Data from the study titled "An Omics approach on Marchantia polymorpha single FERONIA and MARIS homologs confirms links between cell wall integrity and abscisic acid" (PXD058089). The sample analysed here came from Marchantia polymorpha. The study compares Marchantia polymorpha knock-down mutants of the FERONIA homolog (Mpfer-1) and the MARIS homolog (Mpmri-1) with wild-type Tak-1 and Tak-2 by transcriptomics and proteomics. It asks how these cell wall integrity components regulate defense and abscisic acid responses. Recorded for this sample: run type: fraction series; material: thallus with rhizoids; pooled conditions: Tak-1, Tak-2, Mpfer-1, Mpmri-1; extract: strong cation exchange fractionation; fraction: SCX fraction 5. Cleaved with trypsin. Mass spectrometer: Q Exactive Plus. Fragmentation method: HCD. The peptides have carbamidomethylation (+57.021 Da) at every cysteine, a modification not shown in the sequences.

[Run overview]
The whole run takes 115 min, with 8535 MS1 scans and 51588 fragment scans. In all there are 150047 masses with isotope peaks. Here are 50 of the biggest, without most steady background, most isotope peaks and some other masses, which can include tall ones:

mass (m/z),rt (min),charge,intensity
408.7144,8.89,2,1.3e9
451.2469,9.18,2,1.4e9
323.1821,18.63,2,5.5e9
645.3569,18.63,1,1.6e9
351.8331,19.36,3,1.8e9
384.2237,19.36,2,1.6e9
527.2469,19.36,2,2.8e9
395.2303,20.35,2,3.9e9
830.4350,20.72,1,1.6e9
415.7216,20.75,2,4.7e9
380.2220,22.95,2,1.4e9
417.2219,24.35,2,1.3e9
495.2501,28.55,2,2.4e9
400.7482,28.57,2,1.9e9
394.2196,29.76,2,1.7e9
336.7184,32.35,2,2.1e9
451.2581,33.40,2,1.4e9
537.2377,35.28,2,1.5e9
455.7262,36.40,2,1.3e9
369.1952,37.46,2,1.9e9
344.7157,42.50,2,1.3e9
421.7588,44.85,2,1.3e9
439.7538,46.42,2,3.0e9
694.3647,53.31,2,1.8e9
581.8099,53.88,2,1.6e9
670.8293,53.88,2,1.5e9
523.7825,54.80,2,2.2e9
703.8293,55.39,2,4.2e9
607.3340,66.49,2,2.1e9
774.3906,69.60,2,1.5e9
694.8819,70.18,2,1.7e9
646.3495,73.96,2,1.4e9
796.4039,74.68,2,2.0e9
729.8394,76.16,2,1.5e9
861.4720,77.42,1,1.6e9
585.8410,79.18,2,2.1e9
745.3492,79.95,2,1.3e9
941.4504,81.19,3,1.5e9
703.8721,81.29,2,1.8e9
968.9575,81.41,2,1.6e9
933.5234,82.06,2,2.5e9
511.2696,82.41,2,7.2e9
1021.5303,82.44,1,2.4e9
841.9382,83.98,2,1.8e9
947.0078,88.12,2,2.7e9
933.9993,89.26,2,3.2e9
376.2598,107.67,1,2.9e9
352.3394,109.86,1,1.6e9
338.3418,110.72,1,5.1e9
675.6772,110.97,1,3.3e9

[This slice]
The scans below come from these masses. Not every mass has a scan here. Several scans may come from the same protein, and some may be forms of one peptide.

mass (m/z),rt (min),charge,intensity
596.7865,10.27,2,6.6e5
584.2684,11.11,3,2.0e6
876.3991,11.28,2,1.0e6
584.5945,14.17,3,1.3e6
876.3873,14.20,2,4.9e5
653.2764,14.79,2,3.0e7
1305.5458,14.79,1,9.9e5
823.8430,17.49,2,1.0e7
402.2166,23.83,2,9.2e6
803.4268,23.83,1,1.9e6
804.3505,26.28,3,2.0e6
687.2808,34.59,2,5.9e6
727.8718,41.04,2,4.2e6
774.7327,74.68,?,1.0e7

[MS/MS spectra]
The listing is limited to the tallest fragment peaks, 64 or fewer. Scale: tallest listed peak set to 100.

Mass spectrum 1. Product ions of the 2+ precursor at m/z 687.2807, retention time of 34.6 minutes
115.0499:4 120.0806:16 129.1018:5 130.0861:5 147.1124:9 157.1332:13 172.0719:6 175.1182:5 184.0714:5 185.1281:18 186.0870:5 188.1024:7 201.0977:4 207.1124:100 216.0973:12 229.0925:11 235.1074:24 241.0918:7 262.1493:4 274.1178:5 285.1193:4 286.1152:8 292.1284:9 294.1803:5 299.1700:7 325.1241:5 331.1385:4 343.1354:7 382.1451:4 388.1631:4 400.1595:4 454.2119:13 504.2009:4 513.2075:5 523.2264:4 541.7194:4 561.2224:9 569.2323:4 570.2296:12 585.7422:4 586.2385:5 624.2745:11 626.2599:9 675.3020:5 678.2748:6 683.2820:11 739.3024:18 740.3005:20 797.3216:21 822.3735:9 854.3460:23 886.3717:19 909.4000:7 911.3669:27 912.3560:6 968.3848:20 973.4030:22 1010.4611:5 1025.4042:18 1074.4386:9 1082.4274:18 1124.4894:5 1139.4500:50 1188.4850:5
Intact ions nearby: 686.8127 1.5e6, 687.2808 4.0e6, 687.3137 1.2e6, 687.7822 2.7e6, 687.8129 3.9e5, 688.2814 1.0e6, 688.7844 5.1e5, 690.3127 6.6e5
Assigned peaks: 147.1124 y1 +K, 294.1803 y2 +F, 454.2119 y3 +C, 569.2323 y4 +D, 626.2599 y5 +G, 683.2820 y6 +G, 740.3005 y7 +G, 797.3216 y8 +G, 854.3460 y9 +G, 911.3669 y10 +G, 968.3848 y11 +G, 1025.4042 y12 +G, 513.2075 y12 2+, 1082.4274 y13 +G, 541.7194 y13 2+, 1139.4500 y14 +G, 570.2296 y14 2+, 235.1074 b2 +SF, 292.1284 b3 +G, 129.1018 y1-H2O, 130.0861 y1-NH3, 504.2009 y12-H2O 2+, 561.2224 y14-H2O 2+, 274.1178 b3-H2O, 331.1385 b4-H2O, 388.1631 b5-H2O, 207.1124 a2, 678.2748 parent-H2O 2+, 115.0499 internal-GG, 172.0719 internal-GGG, 229.0925 internal-GGGG, 120.0806 immonium F
First choice: SFGGGGGGGGGGDCFK, confident, 99%
Protein: Uncharacterized protein (AXG93_1175s1590, A0A176VMH6)
Likely co-fragmented peptide: IANTSFDTNM(+15.99)SR/2 at m/z 686.81, with 175.1182 y1, 185.1281 b2, 262.1493 y2, 299.1700 b3, 523.2264 y4, 624.2745 y5, 739.3024 y6, 886.3717 y7, 973.4030 y8, 1188.4850 y10

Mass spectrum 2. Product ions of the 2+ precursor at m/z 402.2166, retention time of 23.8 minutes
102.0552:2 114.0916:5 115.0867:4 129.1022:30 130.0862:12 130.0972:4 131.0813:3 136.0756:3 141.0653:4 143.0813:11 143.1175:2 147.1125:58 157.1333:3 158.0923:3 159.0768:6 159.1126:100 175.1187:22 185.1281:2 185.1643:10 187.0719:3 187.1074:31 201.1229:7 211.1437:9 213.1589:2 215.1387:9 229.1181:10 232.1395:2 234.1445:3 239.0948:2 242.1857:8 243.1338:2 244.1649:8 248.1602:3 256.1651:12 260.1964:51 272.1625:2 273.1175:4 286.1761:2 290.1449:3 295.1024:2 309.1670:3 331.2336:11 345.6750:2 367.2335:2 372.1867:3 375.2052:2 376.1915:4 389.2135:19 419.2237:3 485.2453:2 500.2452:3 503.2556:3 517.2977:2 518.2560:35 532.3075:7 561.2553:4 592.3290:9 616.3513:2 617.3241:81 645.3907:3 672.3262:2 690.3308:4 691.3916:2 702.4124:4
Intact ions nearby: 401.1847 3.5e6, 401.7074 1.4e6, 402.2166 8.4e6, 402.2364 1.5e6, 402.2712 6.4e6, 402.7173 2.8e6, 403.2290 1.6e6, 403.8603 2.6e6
Assigned peaks: 175.1187 y1 +R, 290.1449 y2 +D, 389.2135 y3 +V, 518.2560 y4 +E, 617.3241 y5 +V, 309.1670 y5 2+, 187.1074 b2 +SV, 286.1761 b3 +V, 158.0923 y1-NH3, 273.1175 y2-NH3, 372.1867 y3-NH3, 500.2452 y4-H2O, 159.1126 a2, 201.1229 internal-VE-CO, 229.1181 internal-VE, 102.0552 immonium E
First choice: SVVEVDR, confident, 99%
Protein: RING-type E3 ubiquitin transferase (AXG93_3943s1300, A0A176WCU7)

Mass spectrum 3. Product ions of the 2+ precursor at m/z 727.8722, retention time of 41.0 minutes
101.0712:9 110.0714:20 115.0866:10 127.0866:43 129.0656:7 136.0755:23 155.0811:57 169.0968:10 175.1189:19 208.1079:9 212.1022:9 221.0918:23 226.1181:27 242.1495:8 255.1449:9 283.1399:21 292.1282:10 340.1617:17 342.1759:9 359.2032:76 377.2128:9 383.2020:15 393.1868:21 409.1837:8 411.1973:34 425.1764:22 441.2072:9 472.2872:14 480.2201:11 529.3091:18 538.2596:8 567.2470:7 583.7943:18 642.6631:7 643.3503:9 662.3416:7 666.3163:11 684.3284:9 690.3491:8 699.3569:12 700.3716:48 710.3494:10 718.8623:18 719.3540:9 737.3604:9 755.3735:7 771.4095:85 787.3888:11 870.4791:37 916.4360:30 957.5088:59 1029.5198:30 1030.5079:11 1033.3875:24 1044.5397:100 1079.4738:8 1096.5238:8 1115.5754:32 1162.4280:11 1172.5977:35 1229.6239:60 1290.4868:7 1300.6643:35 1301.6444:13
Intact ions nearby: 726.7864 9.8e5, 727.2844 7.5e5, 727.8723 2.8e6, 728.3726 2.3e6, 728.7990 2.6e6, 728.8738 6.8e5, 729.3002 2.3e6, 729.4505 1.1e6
Assigned peaks: 175.1189 y1 +R, 359.2032 y3 +PS, 472.2872 y4 +L, 529.3091 y5 +G, 643.3503 y6 +N, 700.3716 y7 +G, 771.4095 y8 +A, 870.4791 y9 +V, 957.5088 y10 +S, 1044.5397 y11 +S, 1115.5754 y12 +A, 1172.5977 y13 +G, 1229.6239 y14 +G, 1300.6643 y15 +A, 699.3569 y16 2+ +P, 155.0811 b2 +GP, 226.1181 b3 +A, 283.1399 b4 +G, 340.1617 b5 +G, 411.1973 b6 +A, 684.3284 b9 +SSV, 755.3735 b10 +A, 342.1759 y3-NH3, 690.3491 y16-H2O 2+, 208.1079 b3-H2O, 393.1868 b6-H2O, 480.2201 b7-H2O, 567.2470 b8-H2O, 666.3163 b9-H2O, 737.3604 b10-H2O, 127.0866 a2, 255.1449 a4, 383.2020 a6, 718.8623 parent-H2O 2+, 719.3540 parent-NH3 2+, 101.0712 internal-AG-CO, 129.0656 internal-AG, 169.0968 internal-PA, 441.2072 internal-PAGGAS
First choice: GPAGGASSVAGNGLPSR, confident, 99%
Protein: RING-type E3 ubiquitin transferase (AXG93_3943s1300, A0A176WCU7)

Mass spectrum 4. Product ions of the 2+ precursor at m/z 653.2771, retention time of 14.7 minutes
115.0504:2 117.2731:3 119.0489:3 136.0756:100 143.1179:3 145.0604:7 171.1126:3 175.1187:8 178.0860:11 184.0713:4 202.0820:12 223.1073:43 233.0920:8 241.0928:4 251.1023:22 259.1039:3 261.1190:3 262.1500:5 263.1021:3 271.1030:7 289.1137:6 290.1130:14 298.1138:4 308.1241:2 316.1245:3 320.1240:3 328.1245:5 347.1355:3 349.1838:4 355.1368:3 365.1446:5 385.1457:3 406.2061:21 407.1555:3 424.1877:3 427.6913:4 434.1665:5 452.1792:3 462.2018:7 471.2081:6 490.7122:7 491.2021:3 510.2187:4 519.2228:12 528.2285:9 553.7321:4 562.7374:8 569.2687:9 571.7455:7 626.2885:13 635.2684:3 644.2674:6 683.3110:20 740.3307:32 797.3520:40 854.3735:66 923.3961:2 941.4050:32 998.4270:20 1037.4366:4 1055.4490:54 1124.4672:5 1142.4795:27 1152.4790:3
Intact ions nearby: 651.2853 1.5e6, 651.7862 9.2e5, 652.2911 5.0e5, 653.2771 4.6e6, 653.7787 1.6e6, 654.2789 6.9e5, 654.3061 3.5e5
Assigned peaks: 175.1187 y1 +R, 262.1500 y2 +S, 349.1838 y3 +S, 406.2061 y4 +G, 569.2687 y5 +Y, 626.2885 y6 +G, 683.3110 y7 +G, 740.3307 y8 +G, 797.3520 y9 +G, 854.3735 y10 +G, 427.6913 y10 2+, 941.4050 y11 +S, 471.2081 y11 2+, 998.4270 y12 +G, 1055.4490 y13 +G, 528.2285 y13 2+, 1142.4795 y14 +S, 571.7455 y14 2+, 251.1023 b2 +YS, 308.1241 b3 +G, 365.1446 b4 +G, 452.1792 b5 +S, 923.3961 y11-H2O, 462.2018 y11-H2O 2+, 490.7122 y12-H2O 2+, 491.2021 y12-NH3 2+, 1037.4366 y13-H2O, 519.2228 y13-H2O 2+, 1124.4672 y14-H2O, 562.7374 y14-H2O 2+, 233.0920 b2-H2O, 290.1130 b3-H2O, 347.1355 b4-H2O, 434.1665 b5-H2O, 223.1073 a2, 644.2674 parent-H2O 2+, 115.0504 internal-GG, 145.0604 internal-SG, 184.0713 internal-SGG-H2O, 202.0820 internal-SGG, 259.1039 internal-GGSG, 289.1137 internal-SGGS, 136.0756 immonium Y
First choice: YSGGSGGGGGYGSSR, confident, 99%
Protein: Uncharacterized protein (AXG93_1175s1590, A0A176VMH6)

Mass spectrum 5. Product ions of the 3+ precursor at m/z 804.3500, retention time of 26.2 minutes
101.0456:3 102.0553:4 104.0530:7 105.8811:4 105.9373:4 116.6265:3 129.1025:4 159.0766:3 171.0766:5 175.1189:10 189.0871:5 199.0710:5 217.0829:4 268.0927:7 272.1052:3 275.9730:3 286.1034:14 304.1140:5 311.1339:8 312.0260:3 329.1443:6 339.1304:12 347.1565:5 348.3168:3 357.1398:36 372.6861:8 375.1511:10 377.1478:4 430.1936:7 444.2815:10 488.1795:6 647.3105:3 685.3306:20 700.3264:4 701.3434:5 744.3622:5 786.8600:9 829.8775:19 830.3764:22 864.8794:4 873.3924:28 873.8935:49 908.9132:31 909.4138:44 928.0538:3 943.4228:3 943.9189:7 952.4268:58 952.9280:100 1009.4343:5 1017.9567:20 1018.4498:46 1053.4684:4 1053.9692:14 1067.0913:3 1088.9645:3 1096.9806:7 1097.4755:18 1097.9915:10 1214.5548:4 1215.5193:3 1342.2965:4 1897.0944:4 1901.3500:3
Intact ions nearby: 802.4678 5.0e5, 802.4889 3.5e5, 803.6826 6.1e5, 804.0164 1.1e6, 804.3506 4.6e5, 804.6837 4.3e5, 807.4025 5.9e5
Assigned peaks: 175.1189 y1 +R, 647.3105 y6, 744.3622 y7 +P, 372.6861 y7 2+, 685.3306 y13 2+, 829.8775 y16 2+ +SSD, 873.3924 y17 2+ +S, 908.9132 y18 2+ +A, 952.4268 y19 2+ +S, 1017.9567 y20 2+ +M, 1053.4684 y21 2+ +A, 1096.9806 y22 2+ +S, 217.0829 b2 +ES, 304.1140 b3 +S, 375.1511 b4 +A, 864.8794 y17-NH3 2+, 943.4228 y19-H2O 2+, 943.9189 y19-NH3 2+, 1009.4343 y20-NH3 2+, 199.0710 b2-H2O, 286.1034 b3-H2O, 357.1398 b4-H2O, 488.1795 b5-H2O, 102.0553 a1, 189.0871 a2, 347.1565 a4, 159.0766 internal-SA, 377.1478 internal-SSAM, 104.0530 immonium M, 830.3764 y16 2+ isotope, 873.8935 y17 2+ isotope, 909.4138 y18 2+ isotope, 952.9280 y19 2+ isotope, 1018.4498 y20 2+ isotope, 1053.9692 y21 2+ isotope, 1097.4755 y22 2+ isotope
First choice: ESSAMSASSSDRPGSNNPQAGSER at M+2, probable, 85%
Protein: RING-type E3 ubiquitin transferase (AXG93_3943s1300, A0A176WCU7)

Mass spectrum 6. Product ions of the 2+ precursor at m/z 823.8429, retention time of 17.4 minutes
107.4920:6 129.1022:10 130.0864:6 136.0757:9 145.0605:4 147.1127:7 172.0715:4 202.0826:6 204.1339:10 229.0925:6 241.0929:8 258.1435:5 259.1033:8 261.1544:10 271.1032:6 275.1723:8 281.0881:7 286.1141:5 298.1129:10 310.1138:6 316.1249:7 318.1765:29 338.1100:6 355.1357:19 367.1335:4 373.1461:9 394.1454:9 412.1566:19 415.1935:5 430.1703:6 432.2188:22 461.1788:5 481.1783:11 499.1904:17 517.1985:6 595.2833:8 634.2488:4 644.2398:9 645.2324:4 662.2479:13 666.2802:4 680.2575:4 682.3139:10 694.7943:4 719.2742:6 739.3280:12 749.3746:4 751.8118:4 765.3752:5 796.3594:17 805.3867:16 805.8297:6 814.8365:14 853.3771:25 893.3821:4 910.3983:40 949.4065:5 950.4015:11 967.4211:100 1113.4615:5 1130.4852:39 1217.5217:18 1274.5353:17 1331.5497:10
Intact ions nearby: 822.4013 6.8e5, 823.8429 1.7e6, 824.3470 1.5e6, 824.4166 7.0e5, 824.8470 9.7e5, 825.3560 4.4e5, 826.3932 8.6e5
Assigned peaks: 147.1127 y1 +K, 204.1339 y2 +G, 261.1544 y3 +G, 318.1765 y4 +G, 432.2188 y5 +N, 595.2833 y6 +Y, 682.3139 y7 +S, 796.3594 y9 +GG, 853.3771 y10 +G, 910.3983 y11 +G, 967.4211 y12 +G, 1130.4852 y13 +Y, 1217.5217 y14 +S, 1274.5353 y15 +G, 1331.5497 y16 +G, 666.2802 y16 2+, 694.7943 y17 2+ +G, 751.8118 y19 2+ +GG, 145.0605 b2 +SG, 202.0826 b3 +G, 259.1033 b4 +G, 316.1249 b5 +G, 373.1461 b6 +G, 430.1703 b7 +G, 517.1985 b8 +S, 680.2575 b9 +Y, 129.1022 y1-H2O, 130.0864 y1-NH3, 415.1935 y5-NH3, 949.4065 y12-H2O, 950.4015 y12-NH3, 1113.4615 y13-NH3, 241.0929 b4-H2O, 298.1129 b5-H2O, 355.1357 b6-H2O, 412.1566 b7-H2O, 499.1904 b8-H2O, 662.2479 b9-H2O, 719.2742 b10-H2O, 814.8365 parent-H2O 2+, 172.0715 internal-NG, 229.0925 internal-NGG, 286.1141 internal-NGGG, 136.0757 immonium Y
First choice: SGGGGGGSYGGGGGSYNGGGK, confident, 99%
Protein: Uncharacterized protein (AXG93_1175s1590, A0A176VMH6)

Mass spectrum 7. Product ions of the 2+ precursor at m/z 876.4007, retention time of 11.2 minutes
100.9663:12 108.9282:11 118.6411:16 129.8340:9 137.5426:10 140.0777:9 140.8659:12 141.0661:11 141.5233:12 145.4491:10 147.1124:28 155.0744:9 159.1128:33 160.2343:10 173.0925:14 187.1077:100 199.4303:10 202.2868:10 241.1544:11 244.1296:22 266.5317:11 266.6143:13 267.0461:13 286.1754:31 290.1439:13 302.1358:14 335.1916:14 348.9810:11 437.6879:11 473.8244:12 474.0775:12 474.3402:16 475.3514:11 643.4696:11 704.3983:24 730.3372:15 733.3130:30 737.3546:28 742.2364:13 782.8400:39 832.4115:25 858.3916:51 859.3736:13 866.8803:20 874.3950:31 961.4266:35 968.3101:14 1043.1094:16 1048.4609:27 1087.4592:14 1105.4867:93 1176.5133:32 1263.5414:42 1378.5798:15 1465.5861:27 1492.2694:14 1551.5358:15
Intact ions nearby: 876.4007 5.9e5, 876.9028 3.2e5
Assigned peaks: 147.1124 y1 +K, 335.1916 y3 +TS, 730.3372 y7, 874.3950 y9 +GS, 961.4266 y10 +S, 1048.4609 y11 +S, 1105.4867 y12 +G, 1176.5133 y13 +A, 1263.5414 y14 +S, 1378.5798 y15 +D, 1465.5861 y16 +S, 733.3130 y16 2+, 782.8400 y17 2+ +V, 187.1077 b2 +SV, 286.1754 b3 +V, 1087.4592 y12-H2O, 859.3736 b10-H2O, 159.1128 a2, 866.8803 parent-H2O 2+, 302.1358 internal-VSD
First choice: SVVSDSAGSSGSSNGHTSK at M+1, confident, 99%
Protein: RING-type E3 ubiquitin transferase (AXG93_3943s1300, A0A176WCU7)

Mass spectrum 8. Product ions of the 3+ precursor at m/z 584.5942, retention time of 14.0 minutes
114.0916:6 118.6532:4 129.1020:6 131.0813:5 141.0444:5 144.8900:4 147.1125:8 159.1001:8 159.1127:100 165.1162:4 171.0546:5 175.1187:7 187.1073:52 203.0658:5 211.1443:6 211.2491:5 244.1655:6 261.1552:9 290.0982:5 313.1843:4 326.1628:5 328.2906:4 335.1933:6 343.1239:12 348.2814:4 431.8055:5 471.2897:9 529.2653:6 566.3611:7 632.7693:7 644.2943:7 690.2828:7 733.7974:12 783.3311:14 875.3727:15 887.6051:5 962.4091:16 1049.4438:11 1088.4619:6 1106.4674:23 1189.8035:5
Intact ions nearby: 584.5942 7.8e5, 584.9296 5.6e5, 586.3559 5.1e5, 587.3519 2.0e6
Assigned peaks: 147.1125 y1 +K, 335.1933 y3 +TS, 529.2653 y5 +GH, 644.2943 y6 +N(+0.98), 875.3727 y9 +GSS, 962.4091 y10 +S, 1049.4438 y11 +S, 1106.4674 y12 +G, 632.7693 y14 2+ +SA, 690.2828 y15 2+ +D, 733.7974 y16 2+ +S, 783.3311 y17 2+ +V, 187.1073 b2 +SV, 129.1020 y1-H2O, 1088.4619 y12-H2O, 159.1127 a2, 203.0658 internal-SD, 290.0982 internal-SDS
First choice: SVVSDSAGSSGSSN(+0.98)GHTSK, confident, 98%
Protein: RING-type E3 ubiquitin transferase (AXG93_3943s1300, A0A176WCU7)

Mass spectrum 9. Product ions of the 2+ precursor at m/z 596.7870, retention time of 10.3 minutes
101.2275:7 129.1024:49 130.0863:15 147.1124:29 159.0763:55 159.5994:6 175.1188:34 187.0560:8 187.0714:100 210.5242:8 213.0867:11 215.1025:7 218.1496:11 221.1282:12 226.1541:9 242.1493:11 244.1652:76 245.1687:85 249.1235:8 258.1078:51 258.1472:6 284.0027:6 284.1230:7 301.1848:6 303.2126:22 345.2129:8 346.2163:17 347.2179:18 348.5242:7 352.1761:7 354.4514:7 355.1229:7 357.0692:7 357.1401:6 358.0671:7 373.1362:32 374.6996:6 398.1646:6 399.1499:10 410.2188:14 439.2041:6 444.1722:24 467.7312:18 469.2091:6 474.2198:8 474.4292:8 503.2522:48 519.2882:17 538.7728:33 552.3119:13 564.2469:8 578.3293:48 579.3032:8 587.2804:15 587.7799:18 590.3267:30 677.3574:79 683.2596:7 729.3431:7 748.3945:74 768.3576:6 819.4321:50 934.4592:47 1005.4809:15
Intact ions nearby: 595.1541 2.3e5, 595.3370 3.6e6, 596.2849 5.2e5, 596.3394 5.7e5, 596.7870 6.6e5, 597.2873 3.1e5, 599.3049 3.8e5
Assigned peaks: 175.1188 y1 +R, 303.2126 y2 +K, 519.2882 y4 +SE, 590.3267 y5 +A, 677.3574 y6 +S, 748.3945 y7 +A, 374.6996 y7 2+, 819.4321 y8 +A, 410.2188 y8 2+, 934.4592 y9 +D, 467.7312 y9 2+, 503.2522 y10 2+ +A, 538.7728 y11 2+ +A, 187.0714 b2 +DA, 258.1078 b3 +A, 373.1362 b4 +D, 444.1722 b5 +A, 355.1229 b4-H2O, 159.0763 a2, 587.2804 parent-H2O 2+, 258.1472 internal-EK, 587.7799 parent-H2O 2+ isotope
First choice: DAADAASASEKR at M+1, confident, 99%
Protein: RING-type E3 ubiquitin transferase (AXG93_3943s1300, A0A176WCU7)

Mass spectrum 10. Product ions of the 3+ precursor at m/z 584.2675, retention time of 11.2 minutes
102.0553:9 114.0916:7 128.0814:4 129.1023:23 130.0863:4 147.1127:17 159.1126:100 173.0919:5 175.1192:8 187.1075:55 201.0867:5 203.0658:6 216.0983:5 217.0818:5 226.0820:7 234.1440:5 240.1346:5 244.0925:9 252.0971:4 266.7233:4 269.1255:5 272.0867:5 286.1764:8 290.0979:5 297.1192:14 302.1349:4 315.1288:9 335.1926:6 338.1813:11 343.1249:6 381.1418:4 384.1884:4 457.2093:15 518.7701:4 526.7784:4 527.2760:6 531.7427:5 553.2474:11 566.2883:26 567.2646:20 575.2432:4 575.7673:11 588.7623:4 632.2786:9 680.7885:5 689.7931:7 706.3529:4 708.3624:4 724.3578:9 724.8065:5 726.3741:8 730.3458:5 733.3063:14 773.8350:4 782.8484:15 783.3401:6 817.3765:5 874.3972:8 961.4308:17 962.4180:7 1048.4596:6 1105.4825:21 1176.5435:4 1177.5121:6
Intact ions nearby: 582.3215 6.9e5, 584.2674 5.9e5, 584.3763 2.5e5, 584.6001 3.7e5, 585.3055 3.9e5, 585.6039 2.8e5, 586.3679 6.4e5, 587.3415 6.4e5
Against scan 8, the neutral mass is about 0.98 Da lighter. The peaks in common include that scan's b2, y1 and y3. Shifted by that mass, divided by the ion's charge: scan 8's y9 to 874.3972, y10 to 961.4308, y11 to 1048.4596, y12 to 1105.4825, y14 2+ to 632.2786.
Assigned peaks: 147.1127 y1 +K, 234.1440 y2 +S, 335.1926 y3 +T, 730.3458 y7, 817.3765 y8 +S, 874.3972 y9 +G, 961.4308 y10 +S, 1048.4596 y11 +S, 1105.4825 y12 +G, 553.2474 y12 2+, 588.7623 y13 2+ +A, 632.2786 y14 2+ +S, 689.7931 y15 2+ +D, 733.3063 y16 2+ +S, 782.8484 y17 2+ +V, 187.1075 b2 +SV, 286.1764 b3 +V, 129.1023 y1-H2O, 130.0863 y1-NH3, 680.7885 y15-H2O 2+, 773.8350 y17-H2O 2+, 159.1126 a2, 203.0658 internal-SD, 216.0983 internal-SAG, 272.0867 internal-SDS-H2O, 290.0979 internal-SDS, 302.1349 internal-VSD
First choice: SVVSDSAGSSGSSNGHTSK, confident, 99%
Protein: RING-type E3 ubiquitin transferase (AXG93_3943s1300, A0A176WCU7)

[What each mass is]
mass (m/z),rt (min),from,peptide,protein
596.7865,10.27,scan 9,DAADAASASEKR at M+1,RING-type E3 ubiquitin transferase (A0A176WCU7)
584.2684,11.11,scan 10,SVVSDSAGSSGSSNGHTSK,RING-type E3 ubiquitin transferase (A0A176WCU7)
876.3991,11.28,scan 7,SVVSDSAGSSGSSNGHTSK at M+1,RING-type E3 ubiquitin transferase (A0A176WCU7)
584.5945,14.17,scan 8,SVVSDSAGSSGSSN(+0.98)GHTSK,RING-type E3 ubiquitin transferase (A0A176WCU7)
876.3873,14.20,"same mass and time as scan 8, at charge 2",SVVSDSAGSSGSSN(+0.98)GHTSK,RING-type E3 ubiquitin transferase (A0A176WCU7)
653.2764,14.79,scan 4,YSGGSGGGGGYGSSR,Uncharacterized protein (A0A176VMH6)
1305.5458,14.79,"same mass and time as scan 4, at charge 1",YSGGSGGGGGYGSSR,Uncharacterized protein (A0A176VMH6)
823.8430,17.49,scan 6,SGGGGGGSYGGGGGSYNGGGK,Uncharacterized protein (A0A176VMH6)
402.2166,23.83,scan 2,SVVEVDR,RING-type E3 ubiquitin transferase (A0A176WCU7)
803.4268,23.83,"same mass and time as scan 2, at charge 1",SVVEVDR,RING-type E3 ubiquitin transferase (A0A176WCU7)
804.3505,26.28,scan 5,ESSAMSASSSDRPGSNNPQAGSER at M+2,RING-type E3 ubiquitin transferase (A0A176WCU7)
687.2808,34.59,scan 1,SFGGGGGGGGGGDCFK,Uncharacterized protein (A0A176VMH6)
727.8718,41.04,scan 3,GPAGGASSVAGNGLPSR,RING-type E3 ubiquitin transferase (A0A176WCU7)
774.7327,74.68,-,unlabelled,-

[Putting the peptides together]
- Scans 1, 4 and 6: 3 peptides of Uncharacterized protein (AXG93_1175s1590, A0A176VMH6). These scans cover residues 131-167 and 205-219 of its 304 residues.
- Scans 2, 3, 5, 7, 8, 9 and 10: 5 peptides of RING-type E3 ubiquitin transferase (AXG93_3943s1300, A0A176WCU7). These scans cover residues 386-409, 509-515, 584-600, 743-761 and 893-904 of its 982 residues.